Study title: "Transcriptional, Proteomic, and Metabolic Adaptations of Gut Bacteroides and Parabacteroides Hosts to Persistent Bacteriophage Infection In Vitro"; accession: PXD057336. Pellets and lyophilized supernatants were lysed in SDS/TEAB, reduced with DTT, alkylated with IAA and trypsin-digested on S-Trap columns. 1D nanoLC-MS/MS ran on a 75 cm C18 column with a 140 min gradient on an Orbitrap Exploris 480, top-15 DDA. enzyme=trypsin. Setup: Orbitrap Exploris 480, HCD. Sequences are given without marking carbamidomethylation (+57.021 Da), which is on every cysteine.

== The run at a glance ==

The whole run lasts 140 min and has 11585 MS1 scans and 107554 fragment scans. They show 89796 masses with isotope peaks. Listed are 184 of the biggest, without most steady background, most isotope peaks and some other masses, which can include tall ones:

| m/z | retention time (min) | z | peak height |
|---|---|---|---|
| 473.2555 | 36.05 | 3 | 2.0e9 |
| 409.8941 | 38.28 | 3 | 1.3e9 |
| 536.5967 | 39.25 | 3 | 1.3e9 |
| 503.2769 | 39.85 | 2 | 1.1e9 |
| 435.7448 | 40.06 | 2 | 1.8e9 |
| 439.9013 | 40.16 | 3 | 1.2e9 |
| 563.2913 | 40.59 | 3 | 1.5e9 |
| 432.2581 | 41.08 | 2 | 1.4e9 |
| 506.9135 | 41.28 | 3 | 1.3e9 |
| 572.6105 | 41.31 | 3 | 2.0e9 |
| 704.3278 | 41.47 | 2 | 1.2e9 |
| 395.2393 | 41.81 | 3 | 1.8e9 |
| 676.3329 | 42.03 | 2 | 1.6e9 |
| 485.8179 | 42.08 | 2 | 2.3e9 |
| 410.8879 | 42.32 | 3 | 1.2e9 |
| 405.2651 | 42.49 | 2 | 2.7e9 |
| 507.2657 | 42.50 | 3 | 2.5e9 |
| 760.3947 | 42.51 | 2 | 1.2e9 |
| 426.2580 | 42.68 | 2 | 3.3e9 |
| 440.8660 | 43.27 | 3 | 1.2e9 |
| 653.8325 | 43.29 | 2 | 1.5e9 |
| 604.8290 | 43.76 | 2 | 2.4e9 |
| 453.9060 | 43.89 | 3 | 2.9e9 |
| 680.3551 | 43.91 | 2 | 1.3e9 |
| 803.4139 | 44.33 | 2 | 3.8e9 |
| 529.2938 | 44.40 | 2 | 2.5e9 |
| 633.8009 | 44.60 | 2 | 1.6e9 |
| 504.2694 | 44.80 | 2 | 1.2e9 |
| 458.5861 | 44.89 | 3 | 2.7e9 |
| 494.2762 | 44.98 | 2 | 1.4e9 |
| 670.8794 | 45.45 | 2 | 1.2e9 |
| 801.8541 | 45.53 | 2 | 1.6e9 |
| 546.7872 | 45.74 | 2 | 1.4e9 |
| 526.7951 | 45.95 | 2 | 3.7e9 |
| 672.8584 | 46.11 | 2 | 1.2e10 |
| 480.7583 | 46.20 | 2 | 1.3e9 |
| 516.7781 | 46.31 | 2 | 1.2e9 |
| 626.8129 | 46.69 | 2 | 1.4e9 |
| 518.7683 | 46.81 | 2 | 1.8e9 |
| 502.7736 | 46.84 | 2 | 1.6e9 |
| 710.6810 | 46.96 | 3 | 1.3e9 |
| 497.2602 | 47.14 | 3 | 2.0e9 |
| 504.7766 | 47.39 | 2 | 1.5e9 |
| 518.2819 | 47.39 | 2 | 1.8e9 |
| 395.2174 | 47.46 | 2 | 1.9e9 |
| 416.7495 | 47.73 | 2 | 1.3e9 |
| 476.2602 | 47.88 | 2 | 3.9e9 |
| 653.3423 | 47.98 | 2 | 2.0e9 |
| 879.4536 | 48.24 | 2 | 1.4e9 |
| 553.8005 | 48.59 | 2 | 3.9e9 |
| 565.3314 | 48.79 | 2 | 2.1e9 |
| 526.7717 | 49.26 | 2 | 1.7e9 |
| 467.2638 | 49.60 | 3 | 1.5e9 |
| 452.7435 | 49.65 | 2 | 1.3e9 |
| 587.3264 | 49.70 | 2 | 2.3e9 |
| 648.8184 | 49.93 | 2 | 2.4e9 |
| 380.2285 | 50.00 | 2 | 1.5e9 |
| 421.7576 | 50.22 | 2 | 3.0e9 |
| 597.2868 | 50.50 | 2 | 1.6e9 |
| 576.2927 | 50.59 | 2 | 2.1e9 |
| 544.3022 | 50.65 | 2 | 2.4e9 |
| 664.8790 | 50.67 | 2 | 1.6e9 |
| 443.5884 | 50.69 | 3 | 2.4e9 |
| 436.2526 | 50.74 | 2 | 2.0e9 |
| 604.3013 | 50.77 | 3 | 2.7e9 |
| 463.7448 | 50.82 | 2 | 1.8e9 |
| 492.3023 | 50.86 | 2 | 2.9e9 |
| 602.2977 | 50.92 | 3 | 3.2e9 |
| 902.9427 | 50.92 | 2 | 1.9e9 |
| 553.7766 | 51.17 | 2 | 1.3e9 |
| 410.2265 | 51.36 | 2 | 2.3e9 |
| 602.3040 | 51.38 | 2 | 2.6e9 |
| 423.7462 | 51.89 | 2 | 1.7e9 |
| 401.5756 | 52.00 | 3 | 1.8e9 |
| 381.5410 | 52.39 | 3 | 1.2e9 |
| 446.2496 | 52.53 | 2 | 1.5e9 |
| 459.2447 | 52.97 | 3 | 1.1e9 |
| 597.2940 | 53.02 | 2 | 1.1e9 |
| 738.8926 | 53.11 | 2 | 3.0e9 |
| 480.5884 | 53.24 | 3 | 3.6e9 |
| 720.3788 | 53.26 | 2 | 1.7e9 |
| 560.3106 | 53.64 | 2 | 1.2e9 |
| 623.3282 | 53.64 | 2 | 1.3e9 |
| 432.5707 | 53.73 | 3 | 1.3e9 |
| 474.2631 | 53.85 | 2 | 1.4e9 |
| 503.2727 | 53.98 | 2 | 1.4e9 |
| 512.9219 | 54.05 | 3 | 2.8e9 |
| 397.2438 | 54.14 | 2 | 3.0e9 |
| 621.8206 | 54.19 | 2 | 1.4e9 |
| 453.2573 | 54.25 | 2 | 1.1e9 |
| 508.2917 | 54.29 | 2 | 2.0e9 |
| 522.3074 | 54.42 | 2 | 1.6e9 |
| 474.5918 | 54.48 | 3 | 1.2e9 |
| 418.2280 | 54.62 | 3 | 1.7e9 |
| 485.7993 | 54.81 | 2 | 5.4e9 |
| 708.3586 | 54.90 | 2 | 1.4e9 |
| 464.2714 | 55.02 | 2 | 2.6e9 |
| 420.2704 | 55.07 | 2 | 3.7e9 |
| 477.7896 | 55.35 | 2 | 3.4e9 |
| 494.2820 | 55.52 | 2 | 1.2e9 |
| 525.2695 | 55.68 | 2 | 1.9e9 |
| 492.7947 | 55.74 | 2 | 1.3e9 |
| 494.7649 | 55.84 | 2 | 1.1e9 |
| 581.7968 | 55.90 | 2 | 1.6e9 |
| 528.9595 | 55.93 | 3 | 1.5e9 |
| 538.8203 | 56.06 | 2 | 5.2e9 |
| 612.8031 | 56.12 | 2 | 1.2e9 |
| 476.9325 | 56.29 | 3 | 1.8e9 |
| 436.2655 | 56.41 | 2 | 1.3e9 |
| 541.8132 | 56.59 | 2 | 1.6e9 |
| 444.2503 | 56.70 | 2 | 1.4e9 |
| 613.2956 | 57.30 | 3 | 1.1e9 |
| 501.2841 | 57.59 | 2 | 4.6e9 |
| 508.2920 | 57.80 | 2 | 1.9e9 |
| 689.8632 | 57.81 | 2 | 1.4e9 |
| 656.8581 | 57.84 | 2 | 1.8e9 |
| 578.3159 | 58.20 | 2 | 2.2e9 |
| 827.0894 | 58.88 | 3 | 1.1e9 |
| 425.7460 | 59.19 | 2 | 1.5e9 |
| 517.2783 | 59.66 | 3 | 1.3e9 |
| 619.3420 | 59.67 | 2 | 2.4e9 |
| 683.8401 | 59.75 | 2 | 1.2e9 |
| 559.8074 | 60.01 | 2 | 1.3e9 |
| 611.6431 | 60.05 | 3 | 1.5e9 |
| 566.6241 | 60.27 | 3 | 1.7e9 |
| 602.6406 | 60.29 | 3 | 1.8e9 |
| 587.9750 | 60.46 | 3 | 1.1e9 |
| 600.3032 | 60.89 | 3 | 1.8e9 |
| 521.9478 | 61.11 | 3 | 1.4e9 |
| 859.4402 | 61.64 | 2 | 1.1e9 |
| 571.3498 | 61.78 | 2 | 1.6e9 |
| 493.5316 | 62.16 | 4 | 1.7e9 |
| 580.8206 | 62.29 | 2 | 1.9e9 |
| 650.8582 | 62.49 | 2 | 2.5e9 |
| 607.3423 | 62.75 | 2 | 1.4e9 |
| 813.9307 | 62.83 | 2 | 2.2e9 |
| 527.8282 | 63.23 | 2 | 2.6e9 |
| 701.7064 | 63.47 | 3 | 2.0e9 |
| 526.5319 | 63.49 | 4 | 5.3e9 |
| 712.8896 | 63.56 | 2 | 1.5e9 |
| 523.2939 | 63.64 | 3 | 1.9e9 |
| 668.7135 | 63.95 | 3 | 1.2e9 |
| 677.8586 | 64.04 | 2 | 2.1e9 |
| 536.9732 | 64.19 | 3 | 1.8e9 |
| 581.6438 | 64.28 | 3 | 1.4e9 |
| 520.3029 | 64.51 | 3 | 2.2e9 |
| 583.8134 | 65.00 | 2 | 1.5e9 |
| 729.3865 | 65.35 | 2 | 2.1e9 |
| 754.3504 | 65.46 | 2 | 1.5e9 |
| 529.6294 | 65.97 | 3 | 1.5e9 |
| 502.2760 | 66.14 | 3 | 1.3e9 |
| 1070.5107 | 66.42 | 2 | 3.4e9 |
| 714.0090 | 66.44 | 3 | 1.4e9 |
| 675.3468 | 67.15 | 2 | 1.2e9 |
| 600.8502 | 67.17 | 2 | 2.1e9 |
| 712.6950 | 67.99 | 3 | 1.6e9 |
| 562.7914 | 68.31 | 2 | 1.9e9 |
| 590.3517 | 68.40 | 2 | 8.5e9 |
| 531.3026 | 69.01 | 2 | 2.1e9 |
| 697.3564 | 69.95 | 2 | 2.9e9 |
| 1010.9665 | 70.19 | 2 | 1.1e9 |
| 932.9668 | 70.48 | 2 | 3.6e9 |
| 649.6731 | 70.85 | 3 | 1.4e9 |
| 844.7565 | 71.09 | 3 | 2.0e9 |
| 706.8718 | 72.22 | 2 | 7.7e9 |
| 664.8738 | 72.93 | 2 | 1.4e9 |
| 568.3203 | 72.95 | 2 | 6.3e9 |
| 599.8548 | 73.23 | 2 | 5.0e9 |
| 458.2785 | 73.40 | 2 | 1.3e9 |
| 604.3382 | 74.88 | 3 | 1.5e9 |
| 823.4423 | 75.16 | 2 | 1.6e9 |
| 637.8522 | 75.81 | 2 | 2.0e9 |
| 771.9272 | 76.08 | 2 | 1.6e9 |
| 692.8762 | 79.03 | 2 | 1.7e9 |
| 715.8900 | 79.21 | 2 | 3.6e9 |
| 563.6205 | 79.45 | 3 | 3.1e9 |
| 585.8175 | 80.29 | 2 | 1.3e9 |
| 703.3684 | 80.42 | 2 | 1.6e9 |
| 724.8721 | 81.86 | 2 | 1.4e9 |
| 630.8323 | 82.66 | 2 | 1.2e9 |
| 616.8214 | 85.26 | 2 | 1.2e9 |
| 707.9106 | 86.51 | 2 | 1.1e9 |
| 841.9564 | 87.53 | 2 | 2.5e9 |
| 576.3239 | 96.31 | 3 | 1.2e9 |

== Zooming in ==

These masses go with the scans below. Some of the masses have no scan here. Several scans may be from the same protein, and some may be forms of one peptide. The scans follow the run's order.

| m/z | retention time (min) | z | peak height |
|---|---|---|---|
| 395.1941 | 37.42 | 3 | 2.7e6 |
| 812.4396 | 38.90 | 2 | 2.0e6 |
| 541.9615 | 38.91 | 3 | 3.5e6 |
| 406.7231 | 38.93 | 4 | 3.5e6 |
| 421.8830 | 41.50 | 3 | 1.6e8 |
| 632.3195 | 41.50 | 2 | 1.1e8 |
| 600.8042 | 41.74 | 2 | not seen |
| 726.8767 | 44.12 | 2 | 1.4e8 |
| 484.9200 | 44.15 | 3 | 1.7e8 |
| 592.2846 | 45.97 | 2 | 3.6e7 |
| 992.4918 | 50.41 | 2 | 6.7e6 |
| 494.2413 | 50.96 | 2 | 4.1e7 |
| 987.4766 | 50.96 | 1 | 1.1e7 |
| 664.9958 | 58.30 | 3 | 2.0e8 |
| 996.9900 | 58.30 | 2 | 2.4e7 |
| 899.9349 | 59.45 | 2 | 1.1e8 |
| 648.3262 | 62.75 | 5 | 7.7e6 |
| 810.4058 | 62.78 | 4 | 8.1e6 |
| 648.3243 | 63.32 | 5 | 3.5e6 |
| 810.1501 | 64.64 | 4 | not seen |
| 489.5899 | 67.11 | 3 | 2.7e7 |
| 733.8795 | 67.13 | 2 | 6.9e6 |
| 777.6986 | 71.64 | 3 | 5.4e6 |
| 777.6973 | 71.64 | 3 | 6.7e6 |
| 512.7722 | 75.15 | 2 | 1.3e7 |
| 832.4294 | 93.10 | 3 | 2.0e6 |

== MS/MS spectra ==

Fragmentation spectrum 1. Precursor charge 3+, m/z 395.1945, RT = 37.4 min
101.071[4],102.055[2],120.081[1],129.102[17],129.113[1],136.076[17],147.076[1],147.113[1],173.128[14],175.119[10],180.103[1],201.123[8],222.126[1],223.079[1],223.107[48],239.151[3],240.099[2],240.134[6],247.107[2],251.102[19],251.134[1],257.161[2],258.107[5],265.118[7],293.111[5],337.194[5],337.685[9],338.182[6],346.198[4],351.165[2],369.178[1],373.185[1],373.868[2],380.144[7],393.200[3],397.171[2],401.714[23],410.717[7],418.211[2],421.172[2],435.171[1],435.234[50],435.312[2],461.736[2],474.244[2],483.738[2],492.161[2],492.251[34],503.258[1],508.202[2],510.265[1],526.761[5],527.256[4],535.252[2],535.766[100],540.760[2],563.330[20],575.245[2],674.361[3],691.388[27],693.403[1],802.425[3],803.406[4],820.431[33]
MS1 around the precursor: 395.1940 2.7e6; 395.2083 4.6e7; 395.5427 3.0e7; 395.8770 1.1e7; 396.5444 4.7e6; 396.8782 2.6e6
Fragment ions: 147.11 (y1) | 563.33 (y5) | 691.39 (y6) | 346.20 (y6 2+) | 820.43 (y7) | 410.72 (y7 2+) | 293.11 (b2) | 674.36 (y6-NH3) | 337.69 (y6-NH3 2+) | 802.43 (y7-H2O) | 803.41 (y7-NH3) | 401.71 (y7-H2O 2+) | 102.06 (a1) | 265.12 (a2) | 101.07 (immonium Q) | 136.08 (immonium Y)
Suggested sequence: EYAEQYPGVK 85%

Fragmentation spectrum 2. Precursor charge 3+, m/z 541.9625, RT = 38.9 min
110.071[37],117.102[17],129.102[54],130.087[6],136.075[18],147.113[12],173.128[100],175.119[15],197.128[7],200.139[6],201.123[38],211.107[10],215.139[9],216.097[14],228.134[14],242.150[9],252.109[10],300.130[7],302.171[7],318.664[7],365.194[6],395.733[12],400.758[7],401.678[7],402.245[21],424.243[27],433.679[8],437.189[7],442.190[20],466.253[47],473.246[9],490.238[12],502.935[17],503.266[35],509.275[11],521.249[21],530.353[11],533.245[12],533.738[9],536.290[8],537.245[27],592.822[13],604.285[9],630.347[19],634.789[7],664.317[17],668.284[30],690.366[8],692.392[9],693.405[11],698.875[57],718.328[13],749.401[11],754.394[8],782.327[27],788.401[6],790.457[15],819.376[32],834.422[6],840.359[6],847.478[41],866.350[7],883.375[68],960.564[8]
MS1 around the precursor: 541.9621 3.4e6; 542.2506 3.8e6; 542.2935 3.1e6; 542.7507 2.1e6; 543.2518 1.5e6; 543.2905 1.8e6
Fragment ions: 175.12 (y1) | 402.25 (y4) | 693.41 (y6) | 790.46 (y7) | 395.73 (y7 2+) | 847.48 (y8) | 424.24 (y8 2+) | 960.56 (y9) | 630.35 (y12 2+) | 698.88 (y13 2+) | 466.25 (y13 3+) | 228.13 (b2) | 365.19 (b3) | 664.32 (b6) | 834.42 (b8) | 690.37 (y13-NH3 2+) | 754.39 (y14-NH3 2+) | 211.11 (b2-NH3) | 200.14 (a2) | 536.29 (prec-NH3 3+) | 242.15 (internal AIG) | 300.13 (internal NNA) | 437.19 (internal HNNA) | 110.07 (immonium H) | 136.08 (immonium Y)
Suggested sequence: VQHNNAIGPYKGGIR 99%
Likely co-fragmented peptide: SITNM(ox)GGTMR, 2+, precursor 542.25. Ions: 201.12 (b2) | 302.17 (b3) | 521.25 (y5) | 668.28 (y6) | 782.33 (y7) | 883.38 (y8)

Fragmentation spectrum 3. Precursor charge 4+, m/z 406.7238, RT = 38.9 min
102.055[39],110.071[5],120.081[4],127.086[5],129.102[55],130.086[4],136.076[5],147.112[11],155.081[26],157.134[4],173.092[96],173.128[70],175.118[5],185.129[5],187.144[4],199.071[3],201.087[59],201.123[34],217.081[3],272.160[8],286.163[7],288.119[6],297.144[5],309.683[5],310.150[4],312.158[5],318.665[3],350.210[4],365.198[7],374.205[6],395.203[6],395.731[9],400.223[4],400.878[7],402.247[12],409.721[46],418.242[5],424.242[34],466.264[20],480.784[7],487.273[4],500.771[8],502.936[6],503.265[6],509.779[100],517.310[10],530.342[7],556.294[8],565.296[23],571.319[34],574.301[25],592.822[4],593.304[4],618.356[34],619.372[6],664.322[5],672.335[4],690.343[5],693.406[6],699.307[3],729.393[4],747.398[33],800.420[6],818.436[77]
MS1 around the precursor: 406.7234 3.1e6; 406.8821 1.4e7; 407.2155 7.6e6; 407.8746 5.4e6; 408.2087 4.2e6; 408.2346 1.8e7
The same neutral mass as scan 2, at another charge and at about the same time. Recurring here: that scan's b3, b6, y1, y4, y6, y7 2+ and y8 2+.
Fragment ions: 175.12 (y1) | 402.25 (y4) | 530.34 (y5) | 693.41 (y6) | 395.73 (y7 2+) | 424.24 (y8 2+) | 480.78 (y9 2+) | 365.20 (b3) | 297.14 (b5 2+) | 664.32 (b6) | 110.07 (immonium H) | 136.08 (immonium Y)
Suggested sequence: VQHNNAIGPYKGGIR 90%
Likely co-fragmented peptide: AESLAETVRDK, 3+, precursor 406.88. Ions: 147.11 (y1) | 201.09 (b2) | 288.12 (b3) | 418.24 (y3) | 517.31 (y4) | 618.36 (y5) | 747.40 (y6) | 818.44 (y7)

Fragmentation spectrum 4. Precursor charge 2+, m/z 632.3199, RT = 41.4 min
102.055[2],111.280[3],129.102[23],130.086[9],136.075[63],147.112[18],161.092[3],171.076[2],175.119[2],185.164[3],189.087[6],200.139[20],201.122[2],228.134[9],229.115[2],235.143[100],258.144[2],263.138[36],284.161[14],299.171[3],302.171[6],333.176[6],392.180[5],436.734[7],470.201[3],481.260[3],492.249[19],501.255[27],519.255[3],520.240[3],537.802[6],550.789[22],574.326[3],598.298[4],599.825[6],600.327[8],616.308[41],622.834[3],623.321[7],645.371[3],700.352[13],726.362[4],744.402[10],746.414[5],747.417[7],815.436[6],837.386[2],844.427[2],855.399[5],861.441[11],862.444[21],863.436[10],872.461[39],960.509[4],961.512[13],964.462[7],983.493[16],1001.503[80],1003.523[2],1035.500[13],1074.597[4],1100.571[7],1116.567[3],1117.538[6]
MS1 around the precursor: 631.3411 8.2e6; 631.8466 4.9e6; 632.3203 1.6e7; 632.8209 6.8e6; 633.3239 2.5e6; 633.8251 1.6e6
Fragment ions: 147.11 (y1) | 333.18 (y3) | 519.26 (y4) | 616.31 (y5) | 744.40 (y6) | 815.44 (y7) | 872.46 (y8) | 436.73 (y8 2+) | 1001.50 (y9) | 501.26 (y9 2+) | 1100.57 (y10) | 550.79 (y10 2+) | 263.14 (b2) | 392.18 (b3) | 520.24 (b5) | 1117.54 (b10) | 129.10 (y1-H2O) | 130.09 (y1-NH3) | 258.14 (y2-H2O) | 598.30 (y5-H2O) | 983.49 (y9-H2O) | 492.25 (y9-H2O 2+) | 235.14 (a2) | 623.32 (prec-H2O 2+) | 200.14 (internal AK) | 470.20 (internal PWGE) | 102.06 (immonium E) | 136.08 (immonium Y)
Suggested sequence: YVEGAKPWGEK 99%
Likely co-fragmented peptide: STLVDTAGRVDK, 2+, precursor 631.34. Ions: 189.09 (b2) | 302.17 (b3) | 574.33 (y5) | 645.37 (y6) | 746.41 (y7) | 861.44 (y8) | 960.51 (y9)

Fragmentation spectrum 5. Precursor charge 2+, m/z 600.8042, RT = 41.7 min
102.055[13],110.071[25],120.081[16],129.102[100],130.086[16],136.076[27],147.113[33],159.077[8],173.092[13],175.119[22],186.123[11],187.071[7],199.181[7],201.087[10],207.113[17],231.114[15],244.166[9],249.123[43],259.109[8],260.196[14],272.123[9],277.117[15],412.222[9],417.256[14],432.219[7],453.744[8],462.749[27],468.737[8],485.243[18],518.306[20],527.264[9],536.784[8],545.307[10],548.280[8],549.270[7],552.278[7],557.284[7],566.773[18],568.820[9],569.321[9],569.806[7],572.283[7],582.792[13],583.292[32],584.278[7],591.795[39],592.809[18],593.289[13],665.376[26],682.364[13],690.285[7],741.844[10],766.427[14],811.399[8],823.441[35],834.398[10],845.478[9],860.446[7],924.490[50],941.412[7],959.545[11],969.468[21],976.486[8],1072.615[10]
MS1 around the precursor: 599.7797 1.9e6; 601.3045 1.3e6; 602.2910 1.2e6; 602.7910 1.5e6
Fragment ions: 175.12 (y1) | 417.26 (y4) | 518.31 (y5) | 665.38 (y6) | 766.43 (y7) | 823.44 (y8) | 412.22 (y8 2+) | 924.49 (y9) | 462.75 (y9 2+) | 277.12 (b2) | 969.47 (b9) | 485.24 (b9 2+) | 453.74 (y9-H2O 2+) | 259.11 (b2-H2O) | 102.06 (a1) | 249.12 (a2) | 591.80 (prec-H2O 2+) | 120.08 (immonium F)
Suggested sequence: EFTGTFTGKGR 99%

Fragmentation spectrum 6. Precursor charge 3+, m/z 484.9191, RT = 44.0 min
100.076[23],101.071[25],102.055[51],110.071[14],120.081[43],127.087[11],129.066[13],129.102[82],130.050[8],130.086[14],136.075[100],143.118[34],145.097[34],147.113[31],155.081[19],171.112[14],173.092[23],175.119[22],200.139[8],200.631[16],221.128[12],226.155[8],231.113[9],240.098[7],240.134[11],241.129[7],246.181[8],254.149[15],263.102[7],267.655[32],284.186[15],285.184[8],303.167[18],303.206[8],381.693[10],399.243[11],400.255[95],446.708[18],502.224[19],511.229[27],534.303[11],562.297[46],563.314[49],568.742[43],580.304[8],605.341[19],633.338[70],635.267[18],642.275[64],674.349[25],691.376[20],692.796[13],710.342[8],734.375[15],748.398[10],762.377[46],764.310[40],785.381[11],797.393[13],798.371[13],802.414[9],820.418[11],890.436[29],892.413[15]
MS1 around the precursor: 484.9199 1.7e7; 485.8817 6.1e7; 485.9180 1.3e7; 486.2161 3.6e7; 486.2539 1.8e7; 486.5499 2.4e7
Against scan 1, the neutral mass is about 269.17 Da heavier. Recurring here: that scan's y1, y6 and y7. Moved by the same mass: scan 1's b2 to 562.30 (b4 here).
Fragment ions: 147.11 (y1) | 246.18 (y2) | 400.26 (y4) | 200.63 (y4 2+) | 563.31 (y5) | 691.38 (y6) | 820.42 (y7) | 562.30 (b4) | 633.34 (b5) | 762.38 (b6) | 381.69 (b6 2+) | 890.44 (b7) | 129.10 (y1-H2O) | 130.09 (y1-NH3) | 674.35 (y6-NH3) | 802.41 (y7-H2O) | 127.09 (b2-NH3 2+) | 534.30 (a4) | 605.34 (a5) | 254.15 (internal PGV) | 101.07 (immonium Q) | 102.06 (immonium E) | 136.08 (immonium Y)
Suggested sequence: IREYAEQYPGVK 99%

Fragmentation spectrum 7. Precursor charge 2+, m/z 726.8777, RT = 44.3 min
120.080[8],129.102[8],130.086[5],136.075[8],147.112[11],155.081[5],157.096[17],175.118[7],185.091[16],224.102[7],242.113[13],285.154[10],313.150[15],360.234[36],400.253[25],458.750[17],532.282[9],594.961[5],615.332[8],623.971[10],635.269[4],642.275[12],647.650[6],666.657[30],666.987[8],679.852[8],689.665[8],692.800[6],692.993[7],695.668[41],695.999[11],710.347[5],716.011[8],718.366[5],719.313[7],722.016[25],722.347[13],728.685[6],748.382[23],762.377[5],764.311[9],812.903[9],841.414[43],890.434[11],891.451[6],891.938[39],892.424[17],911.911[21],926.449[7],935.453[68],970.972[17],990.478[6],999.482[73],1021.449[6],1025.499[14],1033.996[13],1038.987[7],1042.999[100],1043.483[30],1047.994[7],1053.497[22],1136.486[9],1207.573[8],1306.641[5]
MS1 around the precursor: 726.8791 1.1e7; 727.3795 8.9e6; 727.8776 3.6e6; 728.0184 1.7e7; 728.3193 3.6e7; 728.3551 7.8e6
Same neutral mass as scan 6, in a different charge state and at about the same time. Shared peaks include that scan's b6, b7, y1 and y4.
Fragment ions: 147.11 (y1) | 400.25 (y4) | 891.45 (y8) | 762.38 (b6) | 890.43 (b7) | 1053.50 (b8) | 1207.57 (b10) | 1306.64 (b11) | 129.10 (y1-H2O) | 130.09 (y1-NH3) | 1025.50 (a8) | 718.37 (prec-NH3 2+) | 136.08 (immonium Y)
Suggested sequence: IREYAEQYPGVK 90%

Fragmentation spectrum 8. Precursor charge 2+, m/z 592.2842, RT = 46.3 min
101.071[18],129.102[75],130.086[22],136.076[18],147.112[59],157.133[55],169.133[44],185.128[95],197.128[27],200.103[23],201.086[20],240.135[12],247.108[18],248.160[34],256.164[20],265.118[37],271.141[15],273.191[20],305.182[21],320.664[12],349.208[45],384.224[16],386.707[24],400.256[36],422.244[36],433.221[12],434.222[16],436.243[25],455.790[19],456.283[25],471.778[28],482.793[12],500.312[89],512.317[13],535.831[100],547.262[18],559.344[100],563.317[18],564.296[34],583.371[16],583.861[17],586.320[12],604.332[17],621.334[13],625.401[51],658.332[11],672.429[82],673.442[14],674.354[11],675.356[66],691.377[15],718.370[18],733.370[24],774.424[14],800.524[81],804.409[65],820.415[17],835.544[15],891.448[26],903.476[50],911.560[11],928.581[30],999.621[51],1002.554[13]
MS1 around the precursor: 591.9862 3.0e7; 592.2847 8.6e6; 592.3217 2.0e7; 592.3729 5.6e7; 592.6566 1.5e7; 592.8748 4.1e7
Same neutral mass as scan 1, in a different charge state, but 9 min later. Shared peaks include that scan's y1, y5, y6 and y7.
Fragment ions: 147.11 (y1) | 400.26 (y4) | 563.32 (y5) | 691.38 (y6) | 820.42 (y7) | 891.45 (y8) | 129.10 (y1-H2O) | 130.09 (y1-NH3) | 674.35 (y6-NH3) | 265.12 (a2) | 101.07 (immonium Q) | 136.08 (immonium Y)
Suggested sequence: EYAEQYPGVK 90%
Likely co-fragmented peptide: LAAQKLPITTK, 2+, precursor 592.37. Ions: 185.13 (b2) | 248.16 (y2) | 256.16 (b3) | 349.21 (y3) | 384.22 (b4) | 512.32 (b5) | 559.34 (y5) | 625.40 (b6) | 672.43 (y6) | 800.52 (y7) | 928.58 (y8) | 999.62 (y9)

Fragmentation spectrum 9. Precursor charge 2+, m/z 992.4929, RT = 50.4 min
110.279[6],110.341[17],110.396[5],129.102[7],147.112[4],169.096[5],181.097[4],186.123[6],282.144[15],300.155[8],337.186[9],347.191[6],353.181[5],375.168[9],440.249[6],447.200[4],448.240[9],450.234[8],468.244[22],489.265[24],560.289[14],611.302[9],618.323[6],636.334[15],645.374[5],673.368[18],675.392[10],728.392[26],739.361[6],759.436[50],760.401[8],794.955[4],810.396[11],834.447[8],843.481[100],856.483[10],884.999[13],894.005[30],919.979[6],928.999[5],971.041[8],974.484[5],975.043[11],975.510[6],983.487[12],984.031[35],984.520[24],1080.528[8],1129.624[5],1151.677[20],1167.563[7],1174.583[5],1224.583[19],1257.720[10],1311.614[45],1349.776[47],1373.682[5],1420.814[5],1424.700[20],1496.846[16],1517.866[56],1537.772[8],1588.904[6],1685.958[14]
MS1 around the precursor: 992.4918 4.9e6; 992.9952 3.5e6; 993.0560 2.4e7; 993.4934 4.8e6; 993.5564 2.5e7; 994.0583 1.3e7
Fragment ions: 147.11 (y1) | 347.19 (y3) | 448.24 (y4) | 611.30 (y5) | 739.36 (y6) | 810.40 (y7) | 1080.53 (y10) | 1167.56 (y11) | 1224.58 (y12) | 1311.61 (y13) | 1424.70 (y14) | 1537.77 (y15) | 186.12 (b2) | 447.20 (b4) | 560.29 (b5) | 673.37 (b6) | 760.40 (b7) | 1174.58 (b12) | 1373.68 (b14) | 129.10 (y1-H2O) | 169.10 (b2-NH3) | 645.37 (a6) | 983.49 (prec-H2O 2+) | 375.17 (internal TCL)
Suggested sequence: GKTCLISGSGNVAQYTAEK 99%

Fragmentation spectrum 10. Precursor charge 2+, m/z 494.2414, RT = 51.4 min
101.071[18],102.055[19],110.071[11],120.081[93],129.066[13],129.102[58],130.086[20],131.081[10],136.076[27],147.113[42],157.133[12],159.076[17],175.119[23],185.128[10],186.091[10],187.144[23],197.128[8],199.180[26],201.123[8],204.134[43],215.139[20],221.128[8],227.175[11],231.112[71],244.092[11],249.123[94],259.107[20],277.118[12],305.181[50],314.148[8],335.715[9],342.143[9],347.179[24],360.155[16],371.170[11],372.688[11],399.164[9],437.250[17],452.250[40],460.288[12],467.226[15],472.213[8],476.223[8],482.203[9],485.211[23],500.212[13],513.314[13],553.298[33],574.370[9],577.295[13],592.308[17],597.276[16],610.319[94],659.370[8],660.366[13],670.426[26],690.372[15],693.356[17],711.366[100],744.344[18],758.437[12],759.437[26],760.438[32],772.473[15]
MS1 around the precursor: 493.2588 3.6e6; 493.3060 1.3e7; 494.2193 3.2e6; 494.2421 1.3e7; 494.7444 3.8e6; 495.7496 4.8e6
Against scan 5, the neutral mass is about 213.13 Da lighter. The peaks in common include that scan's b2. Shifted by that mass: scan 5's y4 to 204.13 (y2 here), y5 to 305.18 (y3 here), y6 to 452.25 (y4 here), y7 to 553.30 (y5 here), y8 to 610.32 (y6 here).
Fragment ions: 147.11 (y1) | 204.13 (y2) | 305.18 (y3) | 452.25 (y4) | 553.30 (y5) | 610.32 (y6) | 711.37 (y7) | 277.12 (b2) | 129.10 (y1-H2O) | 130.09 (y1-NH3) | 592.31 (y6-H2O) | 693.36 (y7-H2O) | 347.18 (y7-H2O 2+) | 259.11 (b2-H2O) | 360.16 (b3-H2O) | 102.06 (a1) | 249.12 (a2) | 131.08 (internal TG-CO) | 159.08 (internal TG) | 120.08 (immonium F)
Suggested sequence: EFTGTFTGK 99%

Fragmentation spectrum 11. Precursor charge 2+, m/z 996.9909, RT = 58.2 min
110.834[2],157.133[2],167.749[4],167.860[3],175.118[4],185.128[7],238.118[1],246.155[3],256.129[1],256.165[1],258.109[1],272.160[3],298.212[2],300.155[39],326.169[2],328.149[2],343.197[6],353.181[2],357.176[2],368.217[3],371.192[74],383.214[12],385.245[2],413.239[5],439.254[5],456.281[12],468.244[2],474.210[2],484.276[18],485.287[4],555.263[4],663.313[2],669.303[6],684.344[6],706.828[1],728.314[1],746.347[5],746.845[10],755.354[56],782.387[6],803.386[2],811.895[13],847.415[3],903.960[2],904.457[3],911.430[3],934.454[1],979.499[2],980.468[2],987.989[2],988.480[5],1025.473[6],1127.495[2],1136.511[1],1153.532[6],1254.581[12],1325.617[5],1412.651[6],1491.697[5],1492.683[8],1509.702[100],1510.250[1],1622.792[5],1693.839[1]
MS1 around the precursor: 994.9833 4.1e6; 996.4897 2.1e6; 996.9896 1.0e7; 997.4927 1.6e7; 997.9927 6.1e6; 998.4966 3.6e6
Fragment ions: 175.12 (y1) | 246.16 (y2) | 383.21 (y3) | 555.26 (y5) | 669.30 (y6) | 782.39 (y7) | 911.43 (y8) | 1025.47 (y9) | 1153.53 (y10) | 1254.58 (y11) | 1325.62 (y12) | 663.31 (y12 2+) | 1412.65 (y13) | 706.83 (y13 2+) | 1509.70 (y14) | 755.35 (y14 2+) | 1622.79 (y15) | 811.90 (y15 2+) | 847.42 (y16 2+) | 903.96 (y17 2+) | 300.16 (b3) | 371.19 (b4) | 484.28 (b5) | 1136.51 (y10-NH3) | 1491.70 (y14-H2O) | 1492.68 (y14-NH3) | 746.35 (y14-H2O 2+) | 746.85 (y14-NH3 2+) | 803.39 (y15-NH3 2+) | 353.18 (b4-H2O) | 272.16 (a3) | 343.20 (a4) | 456.28 (a5) | 987.99 (prec-H2O 2+) | 988.48 (prec-NH3 2+) | 157.13 (internal IA-CO) | 185.13 (internal IA) | 238.12 (internal PSA-H2O) | 256.13 (internal PSA) | 298.21 (internal IAL) | 357.18 (internal NEL) | 413.24 (internal DIAL) | 904.46 (y17 2+ 13C)
Suggested sequence: ADIALPSATQNELNGDHAR 99%

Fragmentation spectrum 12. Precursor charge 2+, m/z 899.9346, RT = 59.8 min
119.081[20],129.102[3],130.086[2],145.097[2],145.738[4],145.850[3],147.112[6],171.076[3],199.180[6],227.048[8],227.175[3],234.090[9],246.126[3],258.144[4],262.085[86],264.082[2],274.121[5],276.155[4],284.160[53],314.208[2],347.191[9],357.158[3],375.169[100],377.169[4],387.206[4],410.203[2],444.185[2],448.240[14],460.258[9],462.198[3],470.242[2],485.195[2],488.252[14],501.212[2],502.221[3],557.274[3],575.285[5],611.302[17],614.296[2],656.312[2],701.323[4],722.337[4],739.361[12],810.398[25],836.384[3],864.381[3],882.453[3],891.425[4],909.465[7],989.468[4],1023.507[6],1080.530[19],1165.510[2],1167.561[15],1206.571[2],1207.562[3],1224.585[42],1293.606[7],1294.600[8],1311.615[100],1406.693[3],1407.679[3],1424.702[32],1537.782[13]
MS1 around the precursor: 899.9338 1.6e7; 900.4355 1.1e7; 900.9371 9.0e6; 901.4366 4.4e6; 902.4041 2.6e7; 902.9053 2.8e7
Against scan 9, the neutral mass is about 185.12 Da lighter. Shared peaks include that scan's y6, y7, y10, y11, y12, y13, y14 and y15. Shifted by that mass: scan 9's b4 to 262.09 (b2 here), b5 to 375.17 (b3 here), b6 to 488.25 (b4 here), b7 to 575.29 (b5 here), b12 to 989.47 (b10 here).
Fragment ions: 147.11 (y1) | 276.16 (y2) | 347.19 (y3) | 448.24 (y4) | 611.30 (y5) | 739.36 (y6) | 810.40 (y7) | 909.47 (y8) | 1023.51 (y9) | 1080.53 (y10) | 1167.56 (y11) | 1224.59 (y12) | 1311.62 (y13) | 656.31 (y13 2+) | 1424.70 (y14) | 1537.78 (y15) | 262.09 (b2) | 375.17 (b3) | 488.25 (b4) | 575.29 (b5) | 989.47 (b10) | 129.10 (y1-H2O) | 130.09 (y1-NH3) | 258.14 (y2-H2O) | 722.34 (y6-NH3) | 1206.57 (y12-H2O) | 1207.56 (y12-NH3) | 1293.61 (y13-H2O) | 1294.60 (y13-NH3) | 1406.69 (y14-H2O) | 1407.68 (y14-NH3) | 357.16 (b3-H2O) | 470.24 (b4-H2O) | 557.27 (b5-H2O) | 614.30 (b6-H2O) | 701.32 (b7-H2O) | 234.09 (a2) | 460.26 (a4) | 891.43 (prec-NH3 2+) | 199.18 (internal LI-CO) | 227.18 (internal LI) | 246.13 (internal CL-CO) | 274.12 (internal CL) | 314.21 (internal LIS) | 387.21 (internal CLI)
Suggested sequence: TCLISGSGNVAQYTAEK 99%

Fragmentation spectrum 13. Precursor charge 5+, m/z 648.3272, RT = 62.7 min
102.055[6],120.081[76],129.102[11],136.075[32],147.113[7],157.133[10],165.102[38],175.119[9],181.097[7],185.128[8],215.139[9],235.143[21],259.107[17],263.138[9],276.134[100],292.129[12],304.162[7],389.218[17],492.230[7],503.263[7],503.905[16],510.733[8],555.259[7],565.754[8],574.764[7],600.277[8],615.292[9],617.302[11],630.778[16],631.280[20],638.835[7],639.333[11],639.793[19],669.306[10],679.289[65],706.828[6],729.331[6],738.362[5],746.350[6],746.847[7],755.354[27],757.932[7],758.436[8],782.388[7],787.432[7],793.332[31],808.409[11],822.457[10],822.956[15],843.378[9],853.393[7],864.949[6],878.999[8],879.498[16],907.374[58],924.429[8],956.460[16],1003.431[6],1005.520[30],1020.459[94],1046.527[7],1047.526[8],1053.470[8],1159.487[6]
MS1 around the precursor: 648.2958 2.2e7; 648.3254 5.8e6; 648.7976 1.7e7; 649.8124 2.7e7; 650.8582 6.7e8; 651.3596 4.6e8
Against scan 11, this peptide measures about 1244.63 Da heavier. Recurring here: that scan's y1, y5, y6, y7, y13 2+ and y14 2+.
Fragment ions: 175.12 (y1) | 555.26 (y5) | 669.31 (y6) | 782.39 (y7) | 706.83 (y13 2+) | 755.35 (y14 2+) | 503.91 (y14 3+) | 263.14 (b2) | 808.41 (b15 2+) | 864.95 (b16 2+) | 746.35 (y14-H2O 2+) | 746.85 (y14-NH3 2+) | 235.14 (a2) | 102.06 (immonium E) | 136.08 (immonium Y)
Suggested sequence: YVEGAKPWGEKADIALPSATQNELNGDHAR 90%
Likely co-fragmented peptide: FQLNNPMM(ox)ER, 2+, precursor 648.29. Ions: 276.13 (b2) | 304.16 (y2) | 389.22 (b3) | 503.26 (b4) | 617.30 (b5) | 679.29 (y5) | 793.33 (y6) | 907.37 (y7) | 1020.46 (y8)

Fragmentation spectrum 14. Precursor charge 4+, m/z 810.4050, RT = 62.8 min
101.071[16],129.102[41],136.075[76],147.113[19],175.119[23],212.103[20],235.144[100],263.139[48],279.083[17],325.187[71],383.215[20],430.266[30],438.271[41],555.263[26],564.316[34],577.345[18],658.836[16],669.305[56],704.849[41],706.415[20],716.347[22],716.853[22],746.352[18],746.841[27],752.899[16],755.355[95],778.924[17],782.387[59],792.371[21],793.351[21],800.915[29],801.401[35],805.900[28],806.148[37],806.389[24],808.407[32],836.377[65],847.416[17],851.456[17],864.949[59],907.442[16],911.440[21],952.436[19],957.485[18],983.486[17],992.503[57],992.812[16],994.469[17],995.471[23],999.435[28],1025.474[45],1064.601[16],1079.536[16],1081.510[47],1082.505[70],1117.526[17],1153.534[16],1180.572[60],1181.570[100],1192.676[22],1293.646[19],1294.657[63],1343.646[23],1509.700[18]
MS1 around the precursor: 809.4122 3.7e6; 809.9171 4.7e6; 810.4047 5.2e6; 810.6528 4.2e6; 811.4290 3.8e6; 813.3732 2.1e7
Fragment ions: 175.12 (y1) | 383.22 (y3) | 555.26 (y5) | 669.31 (y6) | 782.39 (y7) | 911.44 (y8) | 1025.47 (y9) | 1153.53 (y10) | 1509.70 (y14) | 755.36 (y14 2+) | 847.42 (y16 2+) | 263.14 (b2) | 1117.53 (b10) | 658.84 (b12 2+) | 716.35 (b13 2+) | 808.41 (b15 2+) | 864.95 (b16 2+) | 992.50 (b19 2+) | 746.35 (y14-H2O 2+) | 746.84 (y14-NH3 2+) | 235.14 (a2) | 805.90 (prec-NH3 4+) | 101.07 (immonium Q) | 136.08 (immonium Y) | 716.85 (b13 2+ 13C) | 806.15 (prec-NH3 4+ 13C)
Suggested sequence: YVEGAKPWGEKADIALPSATQNELNGDHAR isolated at M+1 99%

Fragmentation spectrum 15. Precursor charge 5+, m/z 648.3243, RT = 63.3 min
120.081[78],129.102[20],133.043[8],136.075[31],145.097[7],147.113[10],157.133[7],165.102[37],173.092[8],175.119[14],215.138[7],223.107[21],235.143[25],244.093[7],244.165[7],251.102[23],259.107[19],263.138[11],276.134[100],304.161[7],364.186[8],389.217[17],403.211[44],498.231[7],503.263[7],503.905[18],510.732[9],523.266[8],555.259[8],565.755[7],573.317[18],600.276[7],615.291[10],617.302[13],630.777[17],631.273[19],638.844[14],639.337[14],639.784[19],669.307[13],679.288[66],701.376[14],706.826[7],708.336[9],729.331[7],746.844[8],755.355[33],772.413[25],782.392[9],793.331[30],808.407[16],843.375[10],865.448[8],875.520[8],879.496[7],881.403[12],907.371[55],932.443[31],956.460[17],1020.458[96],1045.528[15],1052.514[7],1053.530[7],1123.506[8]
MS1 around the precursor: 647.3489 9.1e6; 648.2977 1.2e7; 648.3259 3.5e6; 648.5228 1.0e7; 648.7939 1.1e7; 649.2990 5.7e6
The same precursor as scan 13. The peaks in common include scan 13's b15 2+, y1, y5, y6, y7, y13 2+, y14 2+ and y14 3+.
Fragment ions: 175.12 (y1) | 555.26 (y5) | 669.31 (y6) | 782.39 (y7) | 706.83 (y13 2+) | 755.36 (y14 2+) | 503.91 (y14 3+) | 263.14 (b2) | 808.41 (b15 2+) | 746.84 (y14-NH3 2+) | 1052.51 (y20-NH3 2+) | 235.14 (a2) | 364.19 (a3) | 136.08 (immonium Y)
Suggested sequence: YVEGAKPWGEKADIALPSATQNELNGDHAR 90%
Likely co-fragmented peptide: FQLNNPMM(ox)ER, 2+, precursor 648.29. Ions: 276.13 (b2) | 304.16 (y2) | 389.22 (b3) | 503.26 (b4) | 617.30 (b5) | 679.29 (y5) | 793.33 (y6) | 907.37 (y7) | 1020.46 (y8)

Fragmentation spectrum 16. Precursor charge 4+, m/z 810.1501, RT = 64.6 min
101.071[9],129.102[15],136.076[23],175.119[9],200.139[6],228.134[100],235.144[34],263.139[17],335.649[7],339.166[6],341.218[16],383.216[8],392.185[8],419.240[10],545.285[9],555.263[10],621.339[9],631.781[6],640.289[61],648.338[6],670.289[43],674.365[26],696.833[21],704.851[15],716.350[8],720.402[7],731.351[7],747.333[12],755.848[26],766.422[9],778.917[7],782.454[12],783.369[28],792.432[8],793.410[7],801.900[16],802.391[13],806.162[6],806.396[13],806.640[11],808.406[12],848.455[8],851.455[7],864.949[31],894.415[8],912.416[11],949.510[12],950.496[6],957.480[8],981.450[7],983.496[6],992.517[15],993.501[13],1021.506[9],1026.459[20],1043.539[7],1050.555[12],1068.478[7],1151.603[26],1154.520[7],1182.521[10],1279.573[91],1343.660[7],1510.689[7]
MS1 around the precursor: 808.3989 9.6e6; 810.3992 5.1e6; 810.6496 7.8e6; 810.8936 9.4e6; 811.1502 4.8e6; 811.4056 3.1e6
The same neutral mass as scan 15, in a different charge state. The peaks in common include scan 15's b2, b15 2+, y1 and y5.
Fragment ions: 175.12 (y1) | 383.22 (y3) | 555.26 (y5) | 263.14 (b2) | 392.19 (b3) | 648.34 (b6) | 716.35 (b13 2+) | 808.41 (b15 2+) | 864.95 (b16 2+) | 992.52 (b19 2+) | 894.42 (y8-NH3) | 983.50 (b19-H2O 2+) | 235.14 (a2) | 101.07 (immonium Q) | 136.08 (immonium Y)
Suggested sequence: YVEGAKPWGEKADIALPSATQNELNGDHAR 90%

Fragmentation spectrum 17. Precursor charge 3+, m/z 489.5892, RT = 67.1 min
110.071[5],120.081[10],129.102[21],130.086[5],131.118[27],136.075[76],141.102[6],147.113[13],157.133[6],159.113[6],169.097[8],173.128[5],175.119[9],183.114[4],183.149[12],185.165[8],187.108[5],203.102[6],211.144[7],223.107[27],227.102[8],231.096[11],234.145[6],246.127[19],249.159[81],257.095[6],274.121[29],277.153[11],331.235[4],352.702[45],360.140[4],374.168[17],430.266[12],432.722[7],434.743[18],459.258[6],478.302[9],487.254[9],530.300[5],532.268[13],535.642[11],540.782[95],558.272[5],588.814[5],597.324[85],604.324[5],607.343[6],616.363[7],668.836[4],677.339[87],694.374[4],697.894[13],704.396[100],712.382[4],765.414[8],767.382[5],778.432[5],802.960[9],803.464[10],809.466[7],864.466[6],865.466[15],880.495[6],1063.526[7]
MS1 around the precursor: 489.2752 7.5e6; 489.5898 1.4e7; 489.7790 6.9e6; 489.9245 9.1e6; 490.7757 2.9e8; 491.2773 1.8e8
Fragment ions: 175.12 (y1) | 712.38 (y5) | 434.74 (y6 2+) | 540.78 (y8 2+) | 597.32 (y9 2+) | 677.34 (y10 2+) | 274.12 (b2) | 1063.53 (y8-NH3) | 532.27 (y8-NH3 2+) | 588.81 (y9-NH3 2+) | 246.13 (a2) | 183.15 (internal IP-CO) | 211.14 (internal IP) | 120.08 (immonium F) | 136.08 (immonium Y)
Suggested sequence: LCIPDRVYQFR 99%

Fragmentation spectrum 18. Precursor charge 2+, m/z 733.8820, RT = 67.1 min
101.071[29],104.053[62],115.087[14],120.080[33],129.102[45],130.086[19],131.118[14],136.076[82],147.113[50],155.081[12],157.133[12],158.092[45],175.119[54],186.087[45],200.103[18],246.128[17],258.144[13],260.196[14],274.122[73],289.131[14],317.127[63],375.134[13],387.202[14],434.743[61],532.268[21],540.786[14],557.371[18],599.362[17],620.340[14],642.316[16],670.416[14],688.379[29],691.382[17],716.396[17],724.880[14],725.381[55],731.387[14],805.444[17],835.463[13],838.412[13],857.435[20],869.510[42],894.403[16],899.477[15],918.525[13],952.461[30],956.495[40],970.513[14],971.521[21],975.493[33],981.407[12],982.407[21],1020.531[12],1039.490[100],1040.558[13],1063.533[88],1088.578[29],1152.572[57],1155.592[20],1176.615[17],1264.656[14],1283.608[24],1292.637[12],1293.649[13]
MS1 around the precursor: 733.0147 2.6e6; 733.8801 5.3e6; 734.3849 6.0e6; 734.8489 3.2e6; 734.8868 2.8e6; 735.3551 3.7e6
Same neutral mass as scan 17, at another charge and at about the same time. Shared peaks include that scan's b2, y1, y6 2+ and y8 2+.
Fragment ions: 175.12 (y1) | 434.74 (y6 2+) | 540.79 (y8 2+) | 274.12 (b2) | 387.20 (b3) | 1292.64 (b10) | 158.09 (y1-NH3) | 1063.53 (y8-NH3) | 532.27 (y8-NH3 2+) | 1176.62 (y9-NH3) | 246.13 (a2) | 1264.66 (a10) | 724.88 (prec-H2O 2+) | 725.38 (prec-NH3 2+) | 101.07 (immonium Q) | 120.08 (immonium F) | 136.08 (immonium Y) | 1293.65 (b10 13C)
Suggested sequence: LCIPDRVYQFR 90%
Likely co-fragmented peptide: NAMLSNM(ox)ACSLIK, 2+, precursor 734.85. Ions: 147.11 (y1) | 186.09 (b2) | 260.20 (y2) | 317.13 (b3) | 620.34 (y5) | 691.38 (y6) | 838.41 (y7) | 952.46 (y8) | 1039.49 (y9) | 1152.57 (y10) | 1283.61 (y11)

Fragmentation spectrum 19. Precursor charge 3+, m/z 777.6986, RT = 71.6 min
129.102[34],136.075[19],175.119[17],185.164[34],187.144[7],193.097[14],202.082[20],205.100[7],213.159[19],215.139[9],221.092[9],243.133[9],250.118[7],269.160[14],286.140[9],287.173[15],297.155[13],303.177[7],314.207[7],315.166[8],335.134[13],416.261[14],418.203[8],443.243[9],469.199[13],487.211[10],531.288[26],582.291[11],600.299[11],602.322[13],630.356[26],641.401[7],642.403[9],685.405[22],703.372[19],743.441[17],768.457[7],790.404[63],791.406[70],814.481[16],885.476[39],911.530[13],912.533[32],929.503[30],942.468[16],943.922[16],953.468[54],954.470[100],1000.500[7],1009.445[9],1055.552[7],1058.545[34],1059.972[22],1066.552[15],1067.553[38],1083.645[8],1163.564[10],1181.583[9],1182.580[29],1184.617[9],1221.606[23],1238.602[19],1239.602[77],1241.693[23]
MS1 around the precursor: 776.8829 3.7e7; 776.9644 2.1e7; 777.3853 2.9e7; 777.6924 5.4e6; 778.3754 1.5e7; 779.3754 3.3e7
Fragment ions: 885.48 (y8) | 443.24 (y8 2+) | 1000.50 (y9) | 1163.56 (y10) | 582.29 (y10 2+) | 943.92 (y17 2+) | 1009.45 (y18 2+) | 1059.97 (y19 2+) | 213.16 (b2) | 314.21 (b3) | 129.10 (y1-H2O) | 185.16 (a2) | 136.08 (immonium Y)
Suggested sequence: VLTMSDSDGYVYDPAGIDREK 90%
Likely co-fragmented peptide: GGSLGDLYSTADLQR, 2+, precursor 776.88. Ions: 175.12 (y1) | 202.08 (b3) | 303.18 (y2) | 315.17 (b4) | 416.26 (y3) | 487.21 (b6) | 531.29 (y4) | 600.30 (b7) | 602.32 (y5) | 703.37 (y6) | 790.40 (y7) | 953.47 (y8) | 1066.55 (y9) | 1181.58 (y10) | 1238.60 (y11)

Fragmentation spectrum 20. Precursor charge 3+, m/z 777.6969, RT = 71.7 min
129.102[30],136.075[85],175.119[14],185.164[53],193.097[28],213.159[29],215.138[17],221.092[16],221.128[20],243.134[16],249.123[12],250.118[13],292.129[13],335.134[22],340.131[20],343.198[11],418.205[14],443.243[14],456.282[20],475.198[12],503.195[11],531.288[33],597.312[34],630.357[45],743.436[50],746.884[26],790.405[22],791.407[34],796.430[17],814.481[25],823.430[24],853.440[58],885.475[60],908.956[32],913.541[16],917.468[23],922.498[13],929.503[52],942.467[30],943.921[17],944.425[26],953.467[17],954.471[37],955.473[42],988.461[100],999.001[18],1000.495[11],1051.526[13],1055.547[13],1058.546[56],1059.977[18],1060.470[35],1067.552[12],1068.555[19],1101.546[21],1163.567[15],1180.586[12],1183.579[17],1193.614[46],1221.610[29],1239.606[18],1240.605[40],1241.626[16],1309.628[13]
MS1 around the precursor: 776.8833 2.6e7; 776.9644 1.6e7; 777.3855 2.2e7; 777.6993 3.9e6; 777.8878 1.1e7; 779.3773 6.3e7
The same precursor as scan 19 and at about the same time. Recurring here: scan 19's b2, y8, y8 2+, y9, y10, y17 2+ and y19 2+.
Fragment ions: 885.48 (y8) | 443.24 (y8 2+) | 1000.50 (y9) | 1163.57 (y10) | 943.92 (y17 2+) | 1059.98 (y19 2+) | 213.16 (b2) | 129.10 (y1-H2O) | 185.16 (a2) | 136.08 (immonium Y) | 944.43 (y17 2+ 13C) | 1060.47 (y19 2+ 13C)
Suggested sequence: VLTMSDSDGYVYDPAGIDREK 90%

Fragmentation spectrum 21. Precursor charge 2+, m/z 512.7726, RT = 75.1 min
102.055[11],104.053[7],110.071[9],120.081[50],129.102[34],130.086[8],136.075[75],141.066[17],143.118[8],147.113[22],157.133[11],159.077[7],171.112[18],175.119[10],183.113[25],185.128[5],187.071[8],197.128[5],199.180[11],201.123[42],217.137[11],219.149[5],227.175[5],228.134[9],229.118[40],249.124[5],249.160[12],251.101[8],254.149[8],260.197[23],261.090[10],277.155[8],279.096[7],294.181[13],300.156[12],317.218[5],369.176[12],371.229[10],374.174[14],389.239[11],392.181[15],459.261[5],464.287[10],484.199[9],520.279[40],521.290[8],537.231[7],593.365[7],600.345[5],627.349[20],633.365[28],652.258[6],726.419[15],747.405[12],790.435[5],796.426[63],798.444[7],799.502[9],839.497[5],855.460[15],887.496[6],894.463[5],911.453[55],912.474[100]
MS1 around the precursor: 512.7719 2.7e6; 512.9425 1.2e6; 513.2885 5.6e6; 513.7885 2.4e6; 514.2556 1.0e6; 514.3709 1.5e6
Fragment ions: 147.11 (y1) | 260.20 (y2) | 389.24 (y3) | 520.28 (y4) | 633.37 (y5) | 796.43 (y6) | 911.45 (y7) | 229.12 (b2) | 392.18 (b3) | 129.10 (y1-H2O) | 130.09 (y1-NH3) | 371.23 (y3-H2O) | 374.17 (b3-H2O) | 201.12 (a2) | 249.16 (internal YI-CO) | 251.10 (internal DY-CO) | 261.09 (internal ME) | 277.16 (internal YI) | 279.10 (internal DY) | 102.06 (immonium E) | 104.05 (immonium M) | 136.08 (immonium Y)
Suggested sequence: LDYIMELK 99%
Likely co-fragmented peptide: IGEVYGIFK, 2+, precursor 513.29. Ions: 171.11 (b2) | 294.18 (y2) | 300.16 (b3) | 464.29 (y4) | 627.35 (y5) | 726.42 (y6) | 855.46 (y7)

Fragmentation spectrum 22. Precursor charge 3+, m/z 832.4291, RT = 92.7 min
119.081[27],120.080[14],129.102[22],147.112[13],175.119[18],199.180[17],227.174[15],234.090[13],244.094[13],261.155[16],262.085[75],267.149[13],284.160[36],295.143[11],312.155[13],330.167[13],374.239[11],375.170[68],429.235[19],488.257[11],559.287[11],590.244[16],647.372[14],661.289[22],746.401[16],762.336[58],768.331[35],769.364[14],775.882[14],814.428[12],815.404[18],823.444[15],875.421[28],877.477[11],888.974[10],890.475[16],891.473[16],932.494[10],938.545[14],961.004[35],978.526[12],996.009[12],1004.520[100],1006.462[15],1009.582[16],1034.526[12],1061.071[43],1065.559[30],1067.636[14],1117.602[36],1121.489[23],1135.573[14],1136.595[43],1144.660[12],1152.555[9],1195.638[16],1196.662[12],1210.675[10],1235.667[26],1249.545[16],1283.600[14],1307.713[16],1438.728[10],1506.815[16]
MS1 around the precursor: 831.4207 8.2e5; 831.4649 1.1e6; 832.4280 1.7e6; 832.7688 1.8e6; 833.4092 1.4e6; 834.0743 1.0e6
Relative to scan 12, the neutral mass is about 696.41 Da heavier. The peaks in common include that scan's b2, b3, b4 and y1. Shifted by that mass, divided by the ion's charge: that scan's y4 to 1144.66 (y11 here), y5 to 1307.71 (y12 here), y7 to 1506.82 (y14 here), y13 2+ to 1004.52 (y20 2+ here).
Fragment ions: 147.11 (y1) | 261.16 (y3) | 374.24 (y4) | 1144.66 (y11) | 1307.71 (y12) | 1506.82 (y14) | 888.97 (y17 2+) | 932.49 (y18 2+) | 961.00 (y19 2+) | 1004.52 (y20 2+) | 1061.07 (y21 2+) | 1117.60 (y22 2+) | 262.09 (b2) | 375.17 (b3) | 488.26 (b4) | 129.10 (y1-H2O) | 996.01 (y20-NH3 2+) | 234.09 (a2)
Suggested sequence: TCLISGSGNVAQYTAEKVLELGGK 99%
Likely co-fragmented peptide: FFATKPAEAATLQDMITAANDDR, 3+, precursor 833.07. Ions: 175.12 (y1) | 295.14 (b2) | 661.29 (y6) | 762.34 (y7) | 875.42 (y8) | 1006.46 (y9) | 1034.53 (b10) | 1121.49 (y10) | 1135.57 (b11) | 1249.55 (y11)

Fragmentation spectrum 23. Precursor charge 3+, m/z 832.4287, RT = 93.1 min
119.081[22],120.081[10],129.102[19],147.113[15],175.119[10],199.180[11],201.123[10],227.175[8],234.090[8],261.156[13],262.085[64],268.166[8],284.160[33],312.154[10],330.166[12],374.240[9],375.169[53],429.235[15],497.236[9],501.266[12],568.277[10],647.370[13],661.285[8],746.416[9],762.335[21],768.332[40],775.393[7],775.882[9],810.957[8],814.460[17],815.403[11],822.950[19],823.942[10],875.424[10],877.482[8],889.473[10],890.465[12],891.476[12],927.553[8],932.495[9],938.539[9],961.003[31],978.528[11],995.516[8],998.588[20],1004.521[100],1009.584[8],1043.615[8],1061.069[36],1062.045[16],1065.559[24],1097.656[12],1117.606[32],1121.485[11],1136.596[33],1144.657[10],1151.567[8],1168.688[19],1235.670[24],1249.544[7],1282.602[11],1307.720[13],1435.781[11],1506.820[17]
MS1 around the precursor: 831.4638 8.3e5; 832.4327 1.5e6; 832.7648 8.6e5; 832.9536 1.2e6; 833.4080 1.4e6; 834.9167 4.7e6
Same precursor as scan 22 and at about the same time. Shared peaks include that scan's y11, y12, y14, y18 2+, y19 2+, y20 2+, y21 2+ and y22 2+.
Fragment ions: 147.11 (y1) | 261.16 (y3) | 374.24 (y4) | 1043.62 (y10) | 1144.66 (y11) | 1307.72 (y12) | 1435.78 (y13) | 1506.82 (y14) | 932.50 (y18 2+) | 961.00 (y19 2+) | 1004.52 (y20 2+) | 1061.07 (y21 2+) | 1117.61 (y22 2+) | 262.09 (b2) | 375.17 (b3) | 129.10 (y1-H2O) | 995.52 (y20-H2O 2+) | 234.09 (a2) | 199.18 (internal LI-CO) | 201.12 (internal IS) | 227.18 (internal LI)
Suggested sequence: TCLISGSGNVAQYTAEKVLELGGK 99%
Likely co-fragmented peptide: FFATKPAEAATLQDMITAANDDR, 3+, precursor 833.07. Ions: 175.12 (y1) | 762.34 (y7) | 875.42 (y8) | 1121.49 (y10) | 1249.54 (y11)

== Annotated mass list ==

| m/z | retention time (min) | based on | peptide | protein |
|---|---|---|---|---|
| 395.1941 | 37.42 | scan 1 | EYAEQYPGVK | Glutamate dehydrogenase (A0A3E4IKB4) |
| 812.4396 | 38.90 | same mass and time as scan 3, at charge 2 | VQHNNAIGPYKGGIR | Glutamate dehydrogenase (A0A3E4IKB4) |
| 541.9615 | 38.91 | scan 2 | VQHNNAIGPYKGGIR | Glutamate dehydrogenase (A0A3E4IKB4) |
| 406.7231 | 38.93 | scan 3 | VQHNNAIGPYKGGIR | Glutamate dehydrogenase (A0A3E4IKB4) |
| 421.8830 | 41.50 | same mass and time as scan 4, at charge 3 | YVEGAKPWGEK | Glutamate dehydrogenase (A0A3E4IKB4) |
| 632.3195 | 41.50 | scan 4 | YVEGAKPWGEK | Glutamate dehydrogenase (A0A3E4IKB4) |
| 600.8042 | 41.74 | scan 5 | EFTGTFTGKGR | Glutamate dehydrogenase (A0A3E4IKB4) |
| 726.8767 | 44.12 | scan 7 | IREYAEQYPGVK | Glutamate dehydrogenase (A0A3E4IKB4) |
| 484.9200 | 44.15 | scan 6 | IREYAEQYPGVK | Glutamate dehydrogenase (A0A3E4IKB4) |
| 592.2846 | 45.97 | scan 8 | EYAEQYPGVK | Glutamate dehydrogenase (A0A3E4IKB4) |
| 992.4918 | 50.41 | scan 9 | GKTCLISGSGNVAQYTAEK | Glutamate dehydrogenase (A0A3E4IKB4) |
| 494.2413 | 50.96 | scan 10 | EFTGTFTGK | Glutamate dehydrogenase (A0A3E4IKB4) |
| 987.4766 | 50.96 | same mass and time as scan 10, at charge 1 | EFTGTFTGK | Glutamate dehydrogenase (A0A3E4IKB4) |
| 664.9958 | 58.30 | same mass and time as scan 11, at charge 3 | ADIALPSATQNELNGDHAR | Glutamate dehydrogenase (A0A3E4IKB4) |
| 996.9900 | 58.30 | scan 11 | ADIALPSATQNELNGDHAR | Glutamate dehydrogenase (A0A3E4IKB4) |
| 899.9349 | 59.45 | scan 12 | TCLISGSGNVAQYTAEK | Glutamate dehydrogenase (A0A3E4IKB4) |
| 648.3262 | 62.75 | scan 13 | YVEGAKPWGEKADIALPSATQNELNGDHAR | Glutamate dehydrogenase (A0A3E4IKB4) |
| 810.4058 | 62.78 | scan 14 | YVEGAKPWGEKADIALPSATQNELNGDHAR isolated at M+1 | Glutamate dehydrogenase (A0A3E4IKB4) |
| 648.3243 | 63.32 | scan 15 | YVEGAKPWGEKADIALPSATQNELNGDHAR | Glutamate dehydrogenase (A0A3E4IKB4) |
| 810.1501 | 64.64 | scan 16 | YVEGAKPWGEKADIALPSATQNELNGDHAR | Glutamate dehydrogenase (A0A3E4IKB4) |
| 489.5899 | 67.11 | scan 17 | LCIPDRVYQFR | Glutamate dehydrogenase (A0A3E4IKB4) |
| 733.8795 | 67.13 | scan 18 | LCIPDRVYQFR | Glutamate dehydrogenase (A0A3E4IKB4) |
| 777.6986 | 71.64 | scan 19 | VLTMSDSDGYVYDPAGIDREK | Glutamate dehydrogenase (A0A3E4IKB4) |
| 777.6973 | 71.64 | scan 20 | VLTMSDSDGYVYDPAGIDREK | Glutamate dehydrogenase (A0A3E4IKB4) |
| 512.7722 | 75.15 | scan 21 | LDYIMELK | Glutamate dehydrogenase (A0A3E4IKB4) |
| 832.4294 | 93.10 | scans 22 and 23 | TCLISGSGNVAQYTAEKVLELGGK | Glutamate dehydrogenase (A0A3E4IKB4) |

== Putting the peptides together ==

- Scans 1, 2, 3, 4, 5, 6, 7, 8, 9, 10, 11, 12, 13, 14, 15, 16, 17, 18, 19, 20, 21, 22 and 23: 14 peptides of Glutamate dehydrogenase (DWX27_17635, A0A3E4IKB4, Bacteroides intestinalis). These scans cover residues 50-60, 78-92, 185-195, 228-282 and 289-330 of its 445 residues.